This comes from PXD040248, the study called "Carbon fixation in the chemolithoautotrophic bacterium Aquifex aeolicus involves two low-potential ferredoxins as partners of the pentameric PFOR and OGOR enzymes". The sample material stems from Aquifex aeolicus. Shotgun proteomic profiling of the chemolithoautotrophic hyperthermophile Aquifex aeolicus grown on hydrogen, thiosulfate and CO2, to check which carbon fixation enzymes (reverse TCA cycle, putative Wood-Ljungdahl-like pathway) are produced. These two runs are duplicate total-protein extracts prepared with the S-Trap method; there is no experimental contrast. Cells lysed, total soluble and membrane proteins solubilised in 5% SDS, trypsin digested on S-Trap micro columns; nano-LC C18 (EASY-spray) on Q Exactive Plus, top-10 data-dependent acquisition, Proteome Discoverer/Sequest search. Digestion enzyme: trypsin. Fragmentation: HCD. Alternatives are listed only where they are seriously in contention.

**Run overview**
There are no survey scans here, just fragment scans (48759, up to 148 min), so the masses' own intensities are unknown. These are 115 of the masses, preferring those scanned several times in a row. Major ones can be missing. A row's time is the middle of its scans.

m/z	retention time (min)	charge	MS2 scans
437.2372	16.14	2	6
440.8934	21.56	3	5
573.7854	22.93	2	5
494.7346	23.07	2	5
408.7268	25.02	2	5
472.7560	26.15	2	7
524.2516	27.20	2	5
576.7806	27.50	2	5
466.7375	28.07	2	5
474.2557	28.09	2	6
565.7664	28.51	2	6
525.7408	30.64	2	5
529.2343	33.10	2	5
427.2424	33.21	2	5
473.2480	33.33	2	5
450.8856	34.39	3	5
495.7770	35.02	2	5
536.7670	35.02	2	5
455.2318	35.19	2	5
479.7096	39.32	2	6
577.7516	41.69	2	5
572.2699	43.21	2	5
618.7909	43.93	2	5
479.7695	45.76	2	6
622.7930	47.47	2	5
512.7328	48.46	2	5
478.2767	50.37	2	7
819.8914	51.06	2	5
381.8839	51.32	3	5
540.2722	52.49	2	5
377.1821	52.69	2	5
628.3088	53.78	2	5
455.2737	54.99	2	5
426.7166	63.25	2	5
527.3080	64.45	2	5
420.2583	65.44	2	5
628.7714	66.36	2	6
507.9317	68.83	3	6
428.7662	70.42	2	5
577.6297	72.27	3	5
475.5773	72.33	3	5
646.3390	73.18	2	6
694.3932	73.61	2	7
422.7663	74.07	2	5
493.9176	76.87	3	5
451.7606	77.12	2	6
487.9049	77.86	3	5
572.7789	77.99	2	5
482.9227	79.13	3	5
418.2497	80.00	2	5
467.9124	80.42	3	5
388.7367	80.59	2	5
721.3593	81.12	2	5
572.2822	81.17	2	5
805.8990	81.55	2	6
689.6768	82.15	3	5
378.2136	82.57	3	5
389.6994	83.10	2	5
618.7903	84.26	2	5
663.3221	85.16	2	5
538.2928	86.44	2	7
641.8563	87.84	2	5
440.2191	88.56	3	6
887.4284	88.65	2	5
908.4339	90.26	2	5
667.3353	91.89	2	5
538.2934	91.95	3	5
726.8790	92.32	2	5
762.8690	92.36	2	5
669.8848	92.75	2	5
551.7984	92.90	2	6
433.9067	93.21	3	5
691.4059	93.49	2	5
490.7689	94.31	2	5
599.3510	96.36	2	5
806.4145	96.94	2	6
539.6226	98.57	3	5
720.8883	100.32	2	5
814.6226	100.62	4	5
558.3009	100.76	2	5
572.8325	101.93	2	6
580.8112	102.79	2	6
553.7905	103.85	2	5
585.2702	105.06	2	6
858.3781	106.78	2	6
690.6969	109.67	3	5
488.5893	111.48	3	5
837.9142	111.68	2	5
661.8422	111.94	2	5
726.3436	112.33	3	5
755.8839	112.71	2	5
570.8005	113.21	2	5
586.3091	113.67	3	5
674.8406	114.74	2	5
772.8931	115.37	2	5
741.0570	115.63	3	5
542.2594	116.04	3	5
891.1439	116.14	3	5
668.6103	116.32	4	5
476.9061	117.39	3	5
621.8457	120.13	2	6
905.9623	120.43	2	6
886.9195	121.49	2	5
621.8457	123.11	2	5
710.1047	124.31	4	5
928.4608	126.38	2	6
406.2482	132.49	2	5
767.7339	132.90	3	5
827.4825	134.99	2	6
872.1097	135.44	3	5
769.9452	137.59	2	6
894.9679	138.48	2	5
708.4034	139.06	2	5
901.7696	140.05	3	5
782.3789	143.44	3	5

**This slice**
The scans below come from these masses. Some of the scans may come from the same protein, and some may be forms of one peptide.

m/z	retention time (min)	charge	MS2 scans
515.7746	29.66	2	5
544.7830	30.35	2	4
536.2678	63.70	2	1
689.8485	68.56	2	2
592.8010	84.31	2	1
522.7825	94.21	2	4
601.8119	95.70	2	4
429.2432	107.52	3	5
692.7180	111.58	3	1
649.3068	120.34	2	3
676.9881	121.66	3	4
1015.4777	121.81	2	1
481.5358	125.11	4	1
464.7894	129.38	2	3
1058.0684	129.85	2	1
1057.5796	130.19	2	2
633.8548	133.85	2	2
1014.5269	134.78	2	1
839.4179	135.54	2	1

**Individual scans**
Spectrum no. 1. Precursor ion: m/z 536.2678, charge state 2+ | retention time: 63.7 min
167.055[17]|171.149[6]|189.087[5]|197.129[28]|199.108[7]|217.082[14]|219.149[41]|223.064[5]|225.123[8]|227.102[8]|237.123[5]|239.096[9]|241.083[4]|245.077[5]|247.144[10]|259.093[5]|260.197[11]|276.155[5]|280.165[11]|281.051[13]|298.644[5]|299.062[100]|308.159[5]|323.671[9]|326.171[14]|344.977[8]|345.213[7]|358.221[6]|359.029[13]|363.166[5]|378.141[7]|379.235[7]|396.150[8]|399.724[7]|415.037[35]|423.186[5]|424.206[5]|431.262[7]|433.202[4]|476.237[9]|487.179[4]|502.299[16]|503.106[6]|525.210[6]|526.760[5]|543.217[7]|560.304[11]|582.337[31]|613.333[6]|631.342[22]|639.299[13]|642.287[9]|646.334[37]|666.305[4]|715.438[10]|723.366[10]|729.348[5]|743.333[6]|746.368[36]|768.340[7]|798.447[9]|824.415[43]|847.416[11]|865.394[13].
Identified fragments: [(260.20, "y2 +IK"), (502.30, "y4 +NQ"), (631.34, "y5 +E"), (746.37, "y6 +D"), (847.42, "y7 +T"), (225.12, "b2 +(-17.03)-QI"), (326.17, "b3 +T"), (613.33, "y5-H2O"), (729.35, "y6-NH3"), (308.16, "b3-H2O"), (423.19, "b4-H2O"), (197.13, "a2"), (487.18, "int(DENQ)")]
Suggested sequence: (-17.03)-QITDENQIK (prob. 0.99)
Probable co-eluting peptide: EEHFVTPEYAEEK (3+, m/z 536.58): b2 259.09, y2 276.16, b3 396.15, y4 476.24, b4 543.22, y5 639.30, b5 642.29, b6 743.33, y6 768.34, y7 865.39

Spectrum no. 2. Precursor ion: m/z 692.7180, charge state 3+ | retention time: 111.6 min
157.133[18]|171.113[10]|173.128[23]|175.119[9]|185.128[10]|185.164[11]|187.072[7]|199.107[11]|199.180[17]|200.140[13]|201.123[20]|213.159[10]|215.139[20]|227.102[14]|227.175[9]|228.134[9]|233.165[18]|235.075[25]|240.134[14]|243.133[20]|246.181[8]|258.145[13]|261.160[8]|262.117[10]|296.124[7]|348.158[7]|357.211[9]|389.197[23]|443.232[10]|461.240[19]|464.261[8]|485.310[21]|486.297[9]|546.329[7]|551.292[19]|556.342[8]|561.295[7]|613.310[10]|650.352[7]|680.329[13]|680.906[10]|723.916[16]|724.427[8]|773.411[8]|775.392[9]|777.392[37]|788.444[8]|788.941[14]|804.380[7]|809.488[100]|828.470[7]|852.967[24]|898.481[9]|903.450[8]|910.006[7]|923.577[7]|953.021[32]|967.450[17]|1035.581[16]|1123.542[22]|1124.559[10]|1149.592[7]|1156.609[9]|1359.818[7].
Identified fragments: [(246.18, "y2 +VK"), (809.49, "y7"), (1035.58, "y9 +PE"), (1359.82, "y12 +PVK"), (723.92, "y13++ +S"), (788.44, "y14++ +E"), (852.97, "y15++ +E"), (953.02, "y17++ +SI"), (171.11, "b2 +GI"), (258.15, "b3 +S"), (240.13, "b3-H2O"), (788.94, "y14++ 13C")]
Suggested sequence: GISIEESPVKPEHLAELVK isolated at M+1 (prob. 0.99)

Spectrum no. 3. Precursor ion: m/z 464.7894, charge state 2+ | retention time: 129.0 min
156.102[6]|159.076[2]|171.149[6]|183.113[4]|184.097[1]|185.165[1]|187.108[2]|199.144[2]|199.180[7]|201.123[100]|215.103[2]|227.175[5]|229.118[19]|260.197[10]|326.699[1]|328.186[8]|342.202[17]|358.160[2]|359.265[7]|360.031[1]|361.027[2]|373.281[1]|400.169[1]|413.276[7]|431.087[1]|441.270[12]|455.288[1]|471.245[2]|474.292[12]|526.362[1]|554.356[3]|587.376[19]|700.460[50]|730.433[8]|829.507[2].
Identified fragments: [(260.20, "y2 +LK"), (359.27, "y3 +V"), (474.29, "y4 +D"), (587.38, "y5 +I"), (700.46, "y6 +L"), (229.12, "b2 +DI"), (342.20, "b3 +L"), (455.29, "b4 +I"), (201.12, "a2"), (187.11, "int(DV-CO)"), (199.18, "int(IL-CO)"), (215.10, "int(DV)"), (227.18, "int(IL)"), (328.19, "int(IDV)"), (441.27, "int(LIDV)")]
Suggested sequence: DILIDVLK (prob. 0.99)

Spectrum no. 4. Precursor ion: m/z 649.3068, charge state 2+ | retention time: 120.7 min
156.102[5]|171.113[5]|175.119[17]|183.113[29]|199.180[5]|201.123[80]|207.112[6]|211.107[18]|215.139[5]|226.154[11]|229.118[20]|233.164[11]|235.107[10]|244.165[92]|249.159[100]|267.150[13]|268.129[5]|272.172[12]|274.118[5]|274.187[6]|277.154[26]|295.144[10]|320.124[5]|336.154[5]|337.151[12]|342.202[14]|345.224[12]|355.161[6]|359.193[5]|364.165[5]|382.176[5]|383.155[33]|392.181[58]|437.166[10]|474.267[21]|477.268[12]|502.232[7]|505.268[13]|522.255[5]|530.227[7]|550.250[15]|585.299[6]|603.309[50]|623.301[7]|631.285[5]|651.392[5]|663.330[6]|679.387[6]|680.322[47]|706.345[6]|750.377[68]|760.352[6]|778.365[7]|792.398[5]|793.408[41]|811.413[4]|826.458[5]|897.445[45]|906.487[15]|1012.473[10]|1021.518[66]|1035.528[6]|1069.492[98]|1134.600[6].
Identified fragments: [(175.12, "y1 +R"), (274.19, "y2 +V"), (345.22, "y3 +A"), (474.27, "y4 +E"), (603.31, "y5 +E"), (750.38, "y6 +F"), (897.45, "y7 +F"), (1012.47, "y8 +D"), (1069.49, "y9 +G"), (229.12, "b2 +EV"), (585.30, "y5-H2O"), (211.11, "b2-H2O"), (268.13, "b3-H2O"), (383.16, "b4-H2O"), (530.23, "b5-H2O"), (201.12, "a2"), (320.12, "int(GDF)")]
Suggested sequence: EVGDFFEEAVR (prob. 0.99)
Probable co-eluting peptide: YIDILGTYDPK (2+, m/z 649.34): y2 244.17, b2 277.15, y3 359.19, b3 392.18, b4 505.27, y4 522.26, y5 623.30, y6 680.32, y7 793.41, y8 906.49, y9 1021.52, y10 1134.60

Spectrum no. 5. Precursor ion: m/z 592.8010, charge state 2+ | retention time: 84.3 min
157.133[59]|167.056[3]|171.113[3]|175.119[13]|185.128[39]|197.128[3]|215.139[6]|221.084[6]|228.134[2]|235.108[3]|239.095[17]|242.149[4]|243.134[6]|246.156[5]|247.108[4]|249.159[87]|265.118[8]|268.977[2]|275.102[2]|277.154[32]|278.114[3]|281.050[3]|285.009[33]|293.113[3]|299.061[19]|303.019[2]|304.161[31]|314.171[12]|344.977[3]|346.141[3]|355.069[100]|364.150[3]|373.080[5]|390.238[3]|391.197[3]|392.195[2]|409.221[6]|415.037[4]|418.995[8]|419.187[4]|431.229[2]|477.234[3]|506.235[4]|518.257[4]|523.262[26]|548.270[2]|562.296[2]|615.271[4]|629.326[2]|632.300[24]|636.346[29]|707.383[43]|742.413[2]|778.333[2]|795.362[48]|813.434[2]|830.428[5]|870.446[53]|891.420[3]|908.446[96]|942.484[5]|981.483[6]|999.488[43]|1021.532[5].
Identified fragments: [(175.12, "y1 +R"), (304.16, "y2 +E"), (419.19, "y3 +D"), (518.26, "y4 +V"), (632.30, "y5 +N"), (795.36, "y6 +Y"), (908.45, "y7 +L"), (1021.53, "y8 +I"), (277.15, "b2 +YI"), (390.24, "b3 +L"), (615.27, "y5-NH3"), (778.33, "y6-NH3"), (891.42, "y7-NH3"), (249.16, "a2"), (391.20, "int(LYN)")]
Suggested sequence: YILYNVDER (prob. 0.99)

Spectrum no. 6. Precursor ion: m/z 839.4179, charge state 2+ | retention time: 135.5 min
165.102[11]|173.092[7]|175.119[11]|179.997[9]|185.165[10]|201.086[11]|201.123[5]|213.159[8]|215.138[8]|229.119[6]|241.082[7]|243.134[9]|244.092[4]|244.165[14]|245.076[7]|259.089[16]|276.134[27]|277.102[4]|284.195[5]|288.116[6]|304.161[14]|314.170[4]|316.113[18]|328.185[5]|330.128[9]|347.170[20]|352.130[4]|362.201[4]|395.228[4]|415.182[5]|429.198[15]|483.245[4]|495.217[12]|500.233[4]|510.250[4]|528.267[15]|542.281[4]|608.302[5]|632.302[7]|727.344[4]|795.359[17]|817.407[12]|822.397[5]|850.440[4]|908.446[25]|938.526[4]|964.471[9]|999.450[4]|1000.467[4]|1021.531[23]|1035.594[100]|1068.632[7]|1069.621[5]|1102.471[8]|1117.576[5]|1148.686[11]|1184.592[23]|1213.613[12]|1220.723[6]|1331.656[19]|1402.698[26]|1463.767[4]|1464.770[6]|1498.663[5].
Relative to scan 5, the neutral mass is about 493.23 Da heavier. Shared peaks include that scan's y1, y2, y5, y6, y7 and y8.
Identified fragments: [(175.12, "y1 +R"), (304.16, "y2 +E"), (632.30, "y5 +NVD"), (795.36, "y6 +Y"), (908.45, "y7 +L"), (1021.53, "y8 +I"), (1184.59, "y9 +Y"), (1331.66, "y10 +F"), (1402.70, "y11 +A"), (276.13, "b2 +FQ"), (347.17, "b3 +A")]
Suggested sequence: FQAFYILYNVDER (prob. 0.99)

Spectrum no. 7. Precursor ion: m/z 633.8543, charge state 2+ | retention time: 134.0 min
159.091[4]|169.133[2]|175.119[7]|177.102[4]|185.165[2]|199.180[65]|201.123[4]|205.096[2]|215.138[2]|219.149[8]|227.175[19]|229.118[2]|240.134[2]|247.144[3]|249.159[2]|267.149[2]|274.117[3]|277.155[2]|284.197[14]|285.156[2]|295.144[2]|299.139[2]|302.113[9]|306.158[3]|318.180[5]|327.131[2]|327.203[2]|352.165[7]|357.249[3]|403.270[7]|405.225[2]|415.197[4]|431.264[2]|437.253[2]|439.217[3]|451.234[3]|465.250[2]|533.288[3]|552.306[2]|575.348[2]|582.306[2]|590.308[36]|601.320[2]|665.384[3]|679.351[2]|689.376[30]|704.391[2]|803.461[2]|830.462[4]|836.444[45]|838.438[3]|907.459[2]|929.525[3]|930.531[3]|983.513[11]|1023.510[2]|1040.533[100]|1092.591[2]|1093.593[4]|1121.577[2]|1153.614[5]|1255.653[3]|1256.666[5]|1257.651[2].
Identified fragments: [(175.12, "y1 +R"), (306.16, "y2 +M"), (405.23, "y3 +V"), (533.29, "y4 +Q"), (590.31, "y5 +G"), (689.38, "y6 +V"), (836.44, "y7 +F"), (983.51, "y8 +F"), (1040.53, "y9 +G"), (1153.61, "y10 +I"), (227.18, "b2 +LI"), (284.20, "b3 +G"), (431.26, "b4 +F"), (1092.59, "b10"), (1023.51, "y9-NH3"), (199.18, "a2"), (403.27, "a4"), (177.10, "int(GF-CO)"), (205.10, "int(GF)"), (219.15, "int(FV-CO)"), (247.14, "int(FV)"), (267.15, "int(FF-CO)"), (285.16, "int(VGQ)"), (295.14, "int(FF)"), (318.18, "int(IGF)"), (352.17, "int(GFF)"), (451.23, "int(GFFV)"), (465.25, "int(IGFF)")]
Suggested sequence: LIGFFVGQVMR (prob. 0.99)

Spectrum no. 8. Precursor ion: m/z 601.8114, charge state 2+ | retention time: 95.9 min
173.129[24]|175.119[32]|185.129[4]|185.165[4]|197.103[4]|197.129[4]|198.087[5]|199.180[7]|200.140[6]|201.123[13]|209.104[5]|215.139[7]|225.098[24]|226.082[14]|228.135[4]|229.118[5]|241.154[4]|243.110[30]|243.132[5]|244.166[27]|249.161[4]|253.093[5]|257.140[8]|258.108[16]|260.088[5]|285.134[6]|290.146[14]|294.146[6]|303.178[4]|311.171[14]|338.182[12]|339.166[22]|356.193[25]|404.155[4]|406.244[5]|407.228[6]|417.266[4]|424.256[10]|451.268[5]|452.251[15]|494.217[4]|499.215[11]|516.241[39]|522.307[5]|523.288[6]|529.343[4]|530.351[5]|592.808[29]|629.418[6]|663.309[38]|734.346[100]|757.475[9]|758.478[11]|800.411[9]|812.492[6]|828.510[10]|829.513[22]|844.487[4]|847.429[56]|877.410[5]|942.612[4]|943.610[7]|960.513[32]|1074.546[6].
Identified fragments: [(175.12, "y1 +R"), (290.15, "y2 +D"), (516.24, "y4 +PE"), (663.31, "y5 +F"), (734.35, "y6 +A"), (847.43, "y7 +I"), (960.51, "y8 +L"), (243.11, "b2 +QN"), (356.19, "b3 +L"), (499.22, "y4-NH3"), (225.10, "b2-H2O"), (226.08, "b2-NH3"), (338.18, "b3-H2O"), (339.17, "b3-NH3"), (451.27, "b4-H2O"), (452.25, "b4-NH3"), (522.31, "b5-H2O"), (523.29, "b5-NH3"), (592.81, "prec-H2O++"), (185.13, "int(IA)"), (200.14, "int(NL-CO)"), (228.14, "int(NL)")]
Suggested sequence: QNLIAFPEDR (prob. 0.99)

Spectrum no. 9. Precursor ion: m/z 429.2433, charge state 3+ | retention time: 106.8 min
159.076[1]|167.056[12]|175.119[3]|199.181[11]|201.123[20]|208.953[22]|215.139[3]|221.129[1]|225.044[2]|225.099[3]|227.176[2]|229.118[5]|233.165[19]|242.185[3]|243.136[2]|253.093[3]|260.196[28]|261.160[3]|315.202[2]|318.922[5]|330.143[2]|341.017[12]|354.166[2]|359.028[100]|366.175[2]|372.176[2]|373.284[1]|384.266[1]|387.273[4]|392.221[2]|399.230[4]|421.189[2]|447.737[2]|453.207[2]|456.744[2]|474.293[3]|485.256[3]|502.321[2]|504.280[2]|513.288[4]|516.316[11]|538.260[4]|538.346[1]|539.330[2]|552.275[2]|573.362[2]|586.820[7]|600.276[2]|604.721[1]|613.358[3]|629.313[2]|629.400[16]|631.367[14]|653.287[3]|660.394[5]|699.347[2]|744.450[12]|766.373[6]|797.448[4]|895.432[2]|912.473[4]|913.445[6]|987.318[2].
Identified fragments: [(260.20, "y2 +LK"), (474.29, "y4 +VD"), (573.36, "y5 +V"), (660.39, "y6 +S"), (797.45, "y7 +H"), (399.23, "y7++"), (912.47, "y8 +D"), (456.74, "y8++"), (513.29, "y9++ +L"), (586.82, "y10++ +F"), (261.16, "b2 +LF"), (242.19, "y2-H2O"), (447.74, "y8-H2O++"), (504.28, "y9-H2O++"), (233.17, "a2"), (366.18, "int(LDH)"), (453.21, "int(LDHS)")]
Suggested sequence: LFLDHSVVDLK (prob. 0.99)

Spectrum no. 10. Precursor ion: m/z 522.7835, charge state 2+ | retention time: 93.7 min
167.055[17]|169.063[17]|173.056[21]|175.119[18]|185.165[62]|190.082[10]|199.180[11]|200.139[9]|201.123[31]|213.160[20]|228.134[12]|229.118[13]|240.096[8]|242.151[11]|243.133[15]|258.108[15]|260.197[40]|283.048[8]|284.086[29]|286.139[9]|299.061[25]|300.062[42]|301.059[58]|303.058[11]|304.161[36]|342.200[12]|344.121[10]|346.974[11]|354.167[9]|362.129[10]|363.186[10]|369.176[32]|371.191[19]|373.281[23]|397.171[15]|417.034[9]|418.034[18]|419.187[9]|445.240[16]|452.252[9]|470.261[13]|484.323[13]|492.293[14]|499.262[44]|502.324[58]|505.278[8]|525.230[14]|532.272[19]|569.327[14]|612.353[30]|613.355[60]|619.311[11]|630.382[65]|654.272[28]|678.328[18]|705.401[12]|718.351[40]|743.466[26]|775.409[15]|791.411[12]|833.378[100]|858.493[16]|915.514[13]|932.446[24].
Identified fragments: [(260.20, "y2 +LK"), (373.28, "y3 +L"), (502.32, "y4 +E"), (630.38, "y5 +Q"), (743.47, "y6 +L"), (858.49, "y7 +D"), (915.51, "y8 +G"), (613.36, "y5-NH3"), (169.06, "b2-H2O"), (284.09, "b3-H2O"), (397.17, "b4-H2O"), (525.23, "b5-H2O"), (654.27, "b6-H2O"), (286.14, "int(GDL)"), (371.19, "int(LQE)")]
Suggested sequence: EGDLQELLK (prob. 0.99)
Probable co-eluting peptide: IVDWIDER (2+, m/z 523.27): y1 175.12, b2 213.16, y2 304.16, y3 419.19, y4 532.27, y5 718.35, y6 833.38, y7 932.45

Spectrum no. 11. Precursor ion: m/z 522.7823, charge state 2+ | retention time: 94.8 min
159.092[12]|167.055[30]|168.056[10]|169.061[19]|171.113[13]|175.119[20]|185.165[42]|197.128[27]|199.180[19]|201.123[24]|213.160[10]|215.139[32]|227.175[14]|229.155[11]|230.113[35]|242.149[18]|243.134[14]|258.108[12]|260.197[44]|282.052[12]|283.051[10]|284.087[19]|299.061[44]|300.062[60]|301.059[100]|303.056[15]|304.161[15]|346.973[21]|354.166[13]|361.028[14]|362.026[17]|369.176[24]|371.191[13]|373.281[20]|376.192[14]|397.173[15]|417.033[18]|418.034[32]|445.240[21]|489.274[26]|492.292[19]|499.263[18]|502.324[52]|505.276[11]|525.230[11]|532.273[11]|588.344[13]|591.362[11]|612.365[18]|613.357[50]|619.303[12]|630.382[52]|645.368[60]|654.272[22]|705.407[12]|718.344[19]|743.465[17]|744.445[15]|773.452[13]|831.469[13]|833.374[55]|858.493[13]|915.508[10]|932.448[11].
The same precursor as scan 10. Recurring here: scan 10's y2, y3, y4, y5, y6, y7 and y8.
Identified fragments: [(260.20, "y2 +LK"), (373.28, "y3 +L"), (502.32, "y4 +E"), (630.38, "y5 +Q"), (743.47, "y6 +L"), (858.49, "y7 +D"), (915.51, "y8 +G"), (612.37, "y5-H2O"), (613.36, "y5-NH3"), (169.06, "b2-H2O"), (284.09, "b3-H2O"), (397.17, "b4-H2O"), (525.23, "b5-H2O"), (654.27, "b6-H2O"), (371.19, "int(LQE)")]
Suggested sequence: EGDLQELLK (prob. 0.99)

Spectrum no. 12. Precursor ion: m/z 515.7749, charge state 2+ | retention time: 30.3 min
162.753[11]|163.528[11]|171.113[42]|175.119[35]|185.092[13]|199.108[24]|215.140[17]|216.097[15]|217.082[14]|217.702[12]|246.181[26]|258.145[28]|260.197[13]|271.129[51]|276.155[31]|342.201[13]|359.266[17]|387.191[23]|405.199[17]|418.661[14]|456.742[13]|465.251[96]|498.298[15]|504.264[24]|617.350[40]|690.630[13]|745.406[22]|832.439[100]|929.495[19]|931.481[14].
Identified fragments: [(276.16, "y2 +EK"), (405.20, "y3 +E"), (504.26, "y4 +V"), (617.35, "y5 +I"), (745.41, "y6 +Q"), (832.44, "y7 +S"), (929.50, "y8 +P"), (465.25, "y8++"), (199.11, "b2 +TP"), (387.19, "y3-H2O"), (456.74, "y8-NH3++"), (171.11, "a2"), (258.15, "a3"), (185.09, "int(PS)"), (216.10, "int(SQ)"), (342.20, "int(IVE)")]
Suggested sequence: TPSQIVEEK (prob. 0.99)

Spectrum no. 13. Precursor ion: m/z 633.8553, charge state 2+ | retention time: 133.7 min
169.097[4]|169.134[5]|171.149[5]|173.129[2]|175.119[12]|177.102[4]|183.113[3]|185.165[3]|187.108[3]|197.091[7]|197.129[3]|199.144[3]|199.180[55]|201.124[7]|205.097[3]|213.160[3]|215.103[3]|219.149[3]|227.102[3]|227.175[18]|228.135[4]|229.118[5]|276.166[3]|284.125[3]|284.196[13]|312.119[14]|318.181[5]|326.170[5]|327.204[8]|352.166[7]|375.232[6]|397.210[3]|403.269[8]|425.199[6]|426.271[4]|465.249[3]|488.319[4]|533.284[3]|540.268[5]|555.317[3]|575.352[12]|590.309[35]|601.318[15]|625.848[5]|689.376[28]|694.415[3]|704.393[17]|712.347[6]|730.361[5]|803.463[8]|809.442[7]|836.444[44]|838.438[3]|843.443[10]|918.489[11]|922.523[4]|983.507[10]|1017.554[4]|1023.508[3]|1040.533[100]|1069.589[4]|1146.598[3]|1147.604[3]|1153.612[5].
Same precursor as scan 7 and at about the same time. The peaks in common include that scan's y1, y4, y5, y6, y7, y8, y9 and y10.
Identified fragments: [(175.12, "y1 +R"), (533.28, "y4 +QVM"), (590.31, "y5 +G"), (689.38, "y6 +V"), (836.44, "y7 +F"), (983.51, "y8 +F"), (1040.53, "y9 +G"), (1153.61, "y10 +I"), (227.18, "b2 +LI"), (284.20, "b3 +G"), (1023.51, "y9-NH3"), (199.18, "a2"), (177.10, "int(GF-CO)"), (205.10, "int(GF)"), (228.14, "int(QV)"), (318.18, "int(IGF)"), (352.17, "int(GFF)"), (465.25, "int(IGFF)")]
Suggested sequence: LIGFFVGQVMR (prob. 0.99)
Probable co-eluting peptide: VVQVQPVEVDVESLVTR (3+, m/z 632.69): b2 199.14, y2 276.17, b3 327.20, y3 375.23, b4 426.27, y4 488.32, y5 575.35, y6 704.39, y7 803.46, y8 918.49, y9 1017.55, y10 1146.60

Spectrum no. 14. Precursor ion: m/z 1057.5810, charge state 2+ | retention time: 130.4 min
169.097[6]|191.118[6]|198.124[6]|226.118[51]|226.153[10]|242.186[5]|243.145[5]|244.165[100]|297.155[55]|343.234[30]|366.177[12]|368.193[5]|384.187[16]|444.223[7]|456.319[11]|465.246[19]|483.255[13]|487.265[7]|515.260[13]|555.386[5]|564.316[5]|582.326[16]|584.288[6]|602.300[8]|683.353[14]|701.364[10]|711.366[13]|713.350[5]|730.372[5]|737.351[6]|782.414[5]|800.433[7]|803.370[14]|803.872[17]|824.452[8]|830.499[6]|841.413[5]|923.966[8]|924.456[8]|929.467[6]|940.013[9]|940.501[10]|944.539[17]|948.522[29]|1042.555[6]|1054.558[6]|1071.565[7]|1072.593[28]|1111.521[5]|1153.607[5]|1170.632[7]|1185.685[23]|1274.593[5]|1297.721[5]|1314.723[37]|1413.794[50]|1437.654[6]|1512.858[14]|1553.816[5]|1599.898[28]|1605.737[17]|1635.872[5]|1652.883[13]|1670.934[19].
Identified fragments: [(244.17, "y2 +PK"), (343.23, "y3 +V"), (456.32, "y4 +I"), (555.39, "y5 +V"), (830.50, "y8 +STS"), (944.54, "y9 +N"), (1072.59, "y10 +Q"), (1185.69, "y11 +L"), (1314.72, "y12 +E"), (1413.79, "y13 +V"), (1512.86, "y14 +V"), (1599.90, "y15 +S"), (1670.93, "y16 +A"), (948.52, "y18++ +PQ"), (444.22, "b4"), (515.26, "b5 +A"), (602.30, "b6 +S"), (701.36, "b7 +V"), (800.43, "b8 +V"), (929.47, "b9 +E"), (1042.56, "b10 +L"), (226.15, "y2-H2O"), (940.01, "y18-NH3++"), (584.29, "b6-H2O"), (683.35, "b7-H2O"), (782.41, "b8-H2O"), (191.12, "a2"), (487.27, "a5"), (198.12, "int(PQ-CO)"), (226.12, "int(PQ)"), (297.16, "int(PQA)"), (384.19, "int(PQAS)"), (483.26, "int(PQASV)"), (582.33, "int(PQASVV)")]
Suggested sequence: AFPQASVVELQNSTSVIVPK (prob. 0.99)

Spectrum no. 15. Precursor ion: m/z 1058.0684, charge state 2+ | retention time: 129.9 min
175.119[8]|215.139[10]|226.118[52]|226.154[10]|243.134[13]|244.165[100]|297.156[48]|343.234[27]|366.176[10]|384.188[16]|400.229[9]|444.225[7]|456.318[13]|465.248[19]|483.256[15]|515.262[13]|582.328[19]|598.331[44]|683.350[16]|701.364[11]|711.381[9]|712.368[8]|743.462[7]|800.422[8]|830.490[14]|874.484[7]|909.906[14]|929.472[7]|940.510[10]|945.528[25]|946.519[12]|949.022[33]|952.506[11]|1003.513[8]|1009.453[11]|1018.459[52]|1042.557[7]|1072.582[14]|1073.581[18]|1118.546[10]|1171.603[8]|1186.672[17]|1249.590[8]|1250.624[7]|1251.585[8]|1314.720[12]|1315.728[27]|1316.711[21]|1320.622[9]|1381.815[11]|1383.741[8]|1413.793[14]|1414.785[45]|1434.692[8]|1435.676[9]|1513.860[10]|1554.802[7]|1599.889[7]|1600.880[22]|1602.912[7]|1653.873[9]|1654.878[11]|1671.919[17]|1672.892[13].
Relative to scan 14, the neutral mass is about 0.97 Da heavier. Recurring here: that scan's b7, b8, b9, b10, y2, y3, y4 and y8. Moved by the same mass: that scan's y9 to 945.53, y10 to 1073.58, y11 to 1186.67, y13 to 1414.79, y14 to 1513.86.
Identified fragments: [(244.17, "y2 +PK"), (343.23, "y3 +V"), (456.32, "y4 +I"), (743.46, "y7 +TSV"), (830.49, "y8 +S"), (945.53, "y9 +N(+0.98)"), (1073.58, "y10 +Q"), (1186.67, "y11 +L"), (1414.79, "y13 +VE"), (1513.86, "y14 +V"), (1600.88, "y15 +S"), (1671.92, "y16 +A"), (949.02, "y18++ +PQ"), (444.23, "b4"), (515.26, "b5 +A"), (701.36, "b7 +SV"), (800.42, "b8 +V"), (929.47, "b9 +E"), (1042.56, "b10 +L"), (226.15, "y2-H2O"), (1654.88, "y16-NH3"), (940.51, "y18-NH3++"), (683.35, "b7-H2O"), (215.14, "int(EL-CO)"), (226.12, "int(PQ)"), (243.13, "int(EL)"), (297.16, "int(PQA)"), (384.19, "int(PQAS)"), (483.26, "int(PQASV)"), (582.33, "int(PQASVV)")]
Suggested sequence: AFPQASVVELQN(+0.98)STSVIVPK (prob. 0.95)

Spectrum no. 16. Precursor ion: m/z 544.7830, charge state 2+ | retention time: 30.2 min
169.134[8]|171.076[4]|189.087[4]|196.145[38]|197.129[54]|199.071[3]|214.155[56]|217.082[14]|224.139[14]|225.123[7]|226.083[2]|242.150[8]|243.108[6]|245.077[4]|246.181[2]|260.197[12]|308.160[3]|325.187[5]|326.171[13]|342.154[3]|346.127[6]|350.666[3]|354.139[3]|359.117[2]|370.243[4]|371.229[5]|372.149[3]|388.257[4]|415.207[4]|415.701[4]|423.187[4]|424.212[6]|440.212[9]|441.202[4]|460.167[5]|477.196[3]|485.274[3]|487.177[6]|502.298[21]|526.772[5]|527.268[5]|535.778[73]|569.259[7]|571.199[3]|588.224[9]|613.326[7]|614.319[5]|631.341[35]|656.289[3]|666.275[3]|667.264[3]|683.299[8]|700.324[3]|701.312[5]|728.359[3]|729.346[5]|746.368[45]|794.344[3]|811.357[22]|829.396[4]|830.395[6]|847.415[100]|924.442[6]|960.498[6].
Against scan 1, the neutral mass is about 17.03 Da heavier. The peaks in common include that scan's y2, y4, y5, y6 and y7. Moved by the same mass: scan 1's b2 to 242.15.
Identified fragments: [(260.20, "y2 +IK"), (388.26, "y3 +Q"), (502.30, "y4 +N"), (631.34, "y5 +E"), (746.37, "y6 +D"), (847.42, "y7 +T"), (424.21, "y7++"), (960.50, "y8 +I"), (242.15, "b2 +QI"), (701.31, "b6"), (370.24, "y3-H2O"), (371.23, "y3-NH3"), (485.27, "y4-NH3"), (613.33, "y5-H2O"), (614.32, "y5-NH3"), (728.36, "y6-H2O"), (729.35, "y6-NH3"), (830.40, "y7-NH3"), (415.21, "y7-H2O++"), (415.70, "y7-NH3++"), (224.14, "b2-H2O"), (225.12, "b2-NH3"), (325.19, "b3-H2O"), (326.17, "b3-NH3"), (440.21, "b4-H2O"), (441.20, "b4-NH3"), (569.26, "b5-H2O"), (683.30, "b6-H2O"), (811.36, "b7-H2O"), (924.44, "b8-H2O"), (214.16, "a2"), (535.78, "prec-H2O++"), (189.09, "int(TD-CO)"), (199.07, "int(TD-H2O)"), (217.08, "int(TD)"), (243.11, "int(NQ)"), (245.08, "int(DE)"), (346.13, "int(TDE)"), (354.14, "int(ENQ-H2O)"), (359.12, "int(DEN)"), (372.15, "int(ENQ)"), (460.17, "int(TDEN)"), (487.18, "int(DENQ)")]
Suggested sequence: QITDENQIK (prob. 0.99)

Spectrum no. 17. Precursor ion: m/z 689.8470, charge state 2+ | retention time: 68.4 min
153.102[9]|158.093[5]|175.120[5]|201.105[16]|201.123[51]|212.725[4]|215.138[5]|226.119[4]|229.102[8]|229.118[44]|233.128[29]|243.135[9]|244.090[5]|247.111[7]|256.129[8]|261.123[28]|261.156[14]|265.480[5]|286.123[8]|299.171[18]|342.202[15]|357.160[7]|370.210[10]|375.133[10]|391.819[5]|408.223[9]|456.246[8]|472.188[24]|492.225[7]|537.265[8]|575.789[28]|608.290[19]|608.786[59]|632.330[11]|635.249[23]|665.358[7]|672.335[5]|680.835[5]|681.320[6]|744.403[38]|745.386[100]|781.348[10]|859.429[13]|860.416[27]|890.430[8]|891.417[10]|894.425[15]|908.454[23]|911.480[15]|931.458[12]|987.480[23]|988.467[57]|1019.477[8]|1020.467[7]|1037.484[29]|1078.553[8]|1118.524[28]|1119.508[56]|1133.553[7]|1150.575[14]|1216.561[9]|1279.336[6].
Identified fragments: [(261.16, "y2 +NK"), (408.22, "y3 +F"), (537.27, "y4 +E"), (665.36, "y5 +K"), (908.45, "y7 +NE"), (1037.48, "y8 +E"), (1150.58, "y9 +L"), (575.79, "y9++"), (632.33, "y10++ +L"), (229.12, "b2 +DL"), (342.20, "b3 +L"), (1118.52, "b9"), (890.43, "y7-H2O"), (891.42, "y7-NH3"), (1019.48, "y8-H2O"), (1020.47, "y8-NH3"), (1133.55, "y9-NH3"), (201.12, "a2"), (680.84, "prec-H2O++")]
Suggested sequence: DLLENEKEFNK (prob. 0.99)
Probable co-eluting peptide: YPMGADPTGQVSR (2+, m/z 689.82): y1 175.12, b2 261.12, b6 635.25, y7 744.40, y8 859.43, y10 987.48

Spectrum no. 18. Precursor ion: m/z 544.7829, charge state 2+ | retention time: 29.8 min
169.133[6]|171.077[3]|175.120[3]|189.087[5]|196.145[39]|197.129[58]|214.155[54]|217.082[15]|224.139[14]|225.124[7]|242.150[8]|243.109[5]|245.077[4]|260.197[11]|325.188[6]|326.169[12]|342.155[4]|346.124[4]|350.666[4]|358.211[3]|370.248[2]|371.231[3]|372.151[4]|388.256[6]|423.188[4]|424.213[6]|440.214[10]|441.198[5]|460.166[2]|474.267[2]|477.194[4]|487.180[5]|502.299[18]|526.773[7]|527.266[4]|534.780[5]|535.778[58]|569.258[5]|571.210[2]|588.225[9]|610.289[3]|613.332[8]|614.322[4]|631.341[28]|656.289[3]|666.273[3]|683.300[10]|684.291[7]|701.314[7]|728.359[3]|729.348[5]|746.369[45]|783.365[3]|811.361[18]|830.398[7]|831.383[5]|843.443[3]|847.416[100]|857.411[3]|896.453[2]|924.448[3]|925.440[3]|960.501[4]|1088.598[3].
The same precursor as scan 16 and at about the same time. Shared peaks include scan 16's y2, y3, y4, y5, y6, y7, y7++ and y8.
Identified fragments: [(260.20, "y2 +IK"), (388.26, "y3 +Q"), (502.30, "y4 +N"), (631.34, "y5 +E"), (746.37, "y6 +D"), (847.42, "y7 +T"), (424.21, "y7++"), (960.50, "y8 +I"), (242.15, "b2 +QI"), (701.31, "b6"), (370.25, "y3-H2O"), (371.23, "y3-NH3"), (613.33, "y5-H2O"), (728.36, "y6-H2O"), (729.35, "y6-NH3"), (830.40, "y7-NH3"), (224.14, "b2-H2O"), (225.12, "b2-NH3"), (325.19, "b3-H2O"), (326.17, "b3-NH3"), (440.21, "b4-H2O"), (441.20, "b4-NH3"), (569.26, "b5-H2O"), (683.30, "b6-H2O"), (684.29, "b6-NH3"), (811.36, "b7-H2O"), (924.45, "b8-H2O"), (214.16, "a2"), (535.78, "prec-H2O++"), (189.09, "int(TD-CO)"), (217.08, "int(TD)"), (243.11, "int(NQ)"), (245.08, "int(DE)"), (346.12, "int(TDE)"), (372.15, "int(ENQ)"), (460.17, "int(TDEN)"), (487.18, "int(DENQ)")]
Suggested sequence: QITDENQIK (prob. 0.99)

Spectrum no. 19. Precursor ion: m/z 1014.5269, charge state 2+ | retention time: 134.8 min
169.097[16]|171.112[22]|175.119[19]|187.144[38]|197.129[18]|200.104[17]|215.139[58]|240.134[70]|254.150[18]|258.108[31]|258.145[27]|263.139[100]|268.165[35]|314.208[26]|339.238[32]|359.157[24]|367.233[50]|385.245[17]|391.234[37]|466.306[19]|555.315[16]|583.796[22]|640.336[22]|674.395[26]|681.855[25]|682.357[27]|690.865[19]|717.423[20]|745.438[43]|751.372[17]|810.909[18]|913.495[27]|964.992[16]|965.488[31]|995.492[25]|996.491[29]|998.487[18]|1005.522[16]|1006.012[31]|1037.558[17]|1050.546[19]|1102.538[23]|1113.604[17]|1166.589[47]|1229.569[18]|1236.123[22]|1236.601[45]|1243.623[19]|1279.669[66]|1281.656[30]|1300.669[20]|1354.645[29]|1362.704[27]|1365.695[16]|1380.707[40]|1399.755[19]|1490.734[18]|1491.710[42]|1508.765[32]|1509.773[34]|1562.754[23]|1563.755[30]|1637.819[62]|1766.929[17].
Identified fragments: none
Suggested sequence: none found

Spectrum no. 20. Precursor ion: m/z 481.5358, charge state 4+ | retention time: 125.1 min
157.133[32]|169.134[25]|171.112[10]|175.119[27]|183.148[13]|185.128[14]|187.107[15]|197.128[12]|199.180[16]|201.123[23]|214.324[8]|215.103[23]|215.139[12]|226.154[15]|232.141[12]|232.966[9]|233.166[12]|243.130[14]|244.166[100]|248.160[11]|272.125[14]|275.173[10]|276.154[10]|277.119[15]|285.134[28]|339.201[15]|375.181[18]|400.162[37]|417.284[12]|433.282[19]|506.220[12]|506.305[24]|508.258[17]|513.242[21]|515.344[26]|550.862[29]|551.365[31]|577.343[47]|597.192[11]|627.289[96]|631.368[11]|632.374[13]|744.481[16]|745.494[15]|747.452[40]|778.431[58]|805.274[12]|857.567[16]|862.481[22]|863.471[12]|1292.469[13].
Identified fragments: none
Suggested sequence: no reliable match

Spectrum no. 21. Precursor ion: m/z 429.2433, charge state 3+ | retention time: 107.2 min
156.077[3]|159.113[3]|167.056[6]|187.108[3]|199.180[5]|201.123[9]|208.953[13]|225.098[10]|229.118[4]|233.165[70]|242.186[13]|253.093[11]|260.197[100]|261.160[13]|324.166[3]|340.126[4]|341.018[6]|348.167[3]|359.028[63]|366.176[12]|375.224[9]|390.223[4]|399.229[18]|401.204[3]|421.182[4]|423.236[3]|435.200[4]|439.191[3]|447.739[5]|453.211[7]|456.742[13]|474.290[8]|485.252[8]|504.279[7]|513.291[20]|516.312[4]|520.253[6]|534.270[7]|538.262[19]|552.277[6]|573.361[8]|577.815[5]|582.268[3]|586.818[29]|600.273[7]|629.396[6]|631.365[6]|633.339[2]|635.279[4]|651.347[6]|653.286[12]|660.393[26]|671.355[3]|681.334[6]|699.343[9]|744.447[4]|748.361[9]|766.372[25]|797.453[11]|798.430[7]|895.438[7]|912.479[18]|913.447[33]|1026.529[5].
The same precursor as scan 9 and at about the same time. Recurring here: scan 9's y4, y5, y6, y7, y7++, y8, y8++ and y10++.
Identified fragments: [(260.20, "y2 +LK"), (375.22, "y3 +D"), (474.29, "y4 +V"), (573.36, "y5 +V"), (660.39, "y6 +S"), (797.45, "y7 +H"), (399.23, "y7++"), (912.48, "y8 +D"), (456.74, "y8++"), (586.82, "y10++ +FL"), (261.16, "b2 +LF"), (1026.53, "b9"), (242.19, "y2-H2O"), (390.22, "y7-H2O++"), (447.74, "y8-H2O++"), (504.28, "y9-H2O++"), (577.82, "y10-H2O++"), (233.17, "a2"), (423.24, "prec-H2O+++"), (159.11, "int(SV-CO)"), (187.11, "int(SV)"), (201.12, "int(LD-CO)"), (225.10, "int(HS)"), (229.12, "int(LD)"), (253.09, "int(DH)"), (324.17, "int(HSV)"), (340.13, "int(DHS)"), (366.18, "int(LDH)"), (401.20, "int(SVVD)"), (439.19, "int(DHSV)"), (453.21, "int(LDHS)")]
Suggested sequence: LFLDHSVVDLK (prob. 0.99)

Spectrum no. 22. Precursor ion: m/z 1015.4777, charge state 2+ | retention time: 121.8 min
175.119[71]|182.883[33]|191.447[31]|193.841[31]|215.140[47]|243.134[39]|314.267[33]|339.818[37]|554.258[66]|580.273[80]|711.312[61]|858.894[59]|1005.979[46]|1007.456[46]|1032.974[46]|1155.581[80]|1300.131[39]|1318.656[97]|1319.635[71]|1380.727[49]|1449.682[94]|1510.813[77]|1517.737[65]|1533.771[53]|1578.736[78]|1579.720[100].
Identified fragments: [(175.12, "y1 +R"), (554.26, "y4 +YTD"), (1155.58, "y9"), (1318.66, "y10 +Y"), (1449.68, "y11 +M"), (1578.74, "y12 +E"), (580.27, "b5"), (711.31, "b6 +M"), (1005.98, "prec-H2O++")]
Suggested sequence: LAEHEMYNQFLVYTDR isolated at M+1 (prob. 0.90)

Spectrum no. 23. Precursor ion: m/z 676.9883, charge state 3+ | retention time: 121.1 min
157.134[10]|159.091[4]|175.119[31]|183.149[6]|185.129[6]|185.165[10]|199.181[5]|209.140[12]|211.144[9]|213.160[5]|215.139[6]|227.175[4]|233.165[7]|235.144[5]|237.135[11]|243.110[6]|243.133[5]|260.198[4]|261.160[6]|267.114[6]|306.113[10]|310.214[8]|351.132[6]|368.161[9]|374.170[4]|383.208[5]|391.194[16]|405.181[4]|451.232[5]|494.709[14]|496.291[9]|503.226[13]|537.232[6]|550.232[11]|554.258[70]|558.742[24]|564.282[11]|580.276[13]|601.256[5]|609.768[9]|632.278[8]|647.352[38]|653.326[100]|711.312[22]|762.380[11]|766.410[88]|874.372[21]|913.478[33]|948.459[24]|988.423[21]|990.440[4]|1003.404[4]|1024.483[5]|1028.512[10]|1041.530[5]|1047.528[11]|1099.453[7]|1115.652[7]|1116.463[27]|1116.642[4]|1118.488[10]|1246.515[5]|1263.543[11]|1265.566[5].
Identified fragments: [(175.12, "y1 +R"), (391.19, "y3 +TD"), (554.26, "y4 +Y"), (653.33, "y5 +V"), (766.41, "y6 +L"), (913.48, "y7 +F"), (1041.53, "y8 +Q"), (185.13, "b2 +LA"), (451.23, "b4 +EH"), (580.28, "b5 +E"), (711.31, "b6 +M"), (874.37, "b7 +Y"), (988.42, "b8 +N"), (494.71, "b8++"), (1116.46, "b9 +Q"), (558.74, "b9++"), (1263.54, "b10 +F"), (632.28, "b10++"), (374.17, "y3-NH3"), (537.23, "y4-NH3"), (1099.45, "b9-NH3"), (550.23, "b9-NH3++"), (1246.52, "b10-NH3"), (157.13, "a2"), (185.17, "int(LV-CO)"), (213.16, "int(LV)"), (233.17, "int(FL-CO)"), (243.11, "int(NQ)"), (261.16, "int(FL)")]
Suggested sequence: LAEHEMYNQFLVYTDR (prob. 0.99)

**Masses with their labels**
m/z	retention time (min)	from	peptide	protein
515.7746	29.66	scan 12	TPSQIVEEK	gatB
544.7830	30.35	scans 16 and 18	QITDENQIK	gatB
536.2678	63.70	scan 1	(-17.03)-QITDENQIK	gatB
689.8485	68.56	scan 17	DLLENEKEFNK	nuoC1
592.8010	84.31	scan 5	YILYNVDER	nuoC1
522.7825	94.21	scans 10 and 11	EGDLQELLK	nuoC1
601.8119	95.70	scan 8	QNLIAFPEDR	nuoC1
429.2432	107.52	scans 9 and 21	LFLDHSVVDLK	nuoC1
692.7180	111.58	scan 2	GISIEESPVKPEHLAELVK isolated at M+1	gatB
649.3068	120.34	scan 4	EVGDFFEEAVR	gatB
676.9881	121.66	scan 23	LAEHEMYNQFLVYTDR	nuoC1
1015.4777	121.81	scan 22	LAEHEMYNQFLVYTDR isolated at M+1	nuoC1
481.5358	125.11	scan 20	not assigned	-
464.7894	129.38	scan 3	DILIDVLK	nuoC1
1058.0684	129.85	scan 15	AFPQASVVELQN(+0.98)STSVIVPK	nuoC1
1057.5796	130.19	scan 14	AFPQASVVELQNSTSVIVPK	nuoC1
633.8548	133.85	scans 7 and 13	LIGFFVGQVMR	gatB
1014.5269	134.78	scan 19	not assigned	-
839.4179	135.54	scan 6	FQAFYILYNVDER	nuoC1

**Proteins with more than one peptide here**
- Scans 1, 2, 4, 7, 12, 13, 16 and 18: 5 peptides of Aspartyl/glutamyl-tRNA(Asn/Gln) amidotransferase subunit B (gatB, O66766). These scans cover residues 325-335, 359-377, 402-410, 414-422 and 446-456 of its 478 residues.
- Scans 3, 5, 6, 8, 9, 10, 11, 14, 15, 17, 21, 22 and 23: 9 peptides of NADH-quinone oxidoreductase subunit C/D 1 (nuoC1, O66826). These scans cover residues 6-42, 52-73, 77-86, 90-102 and 262-277 of its 593 residues.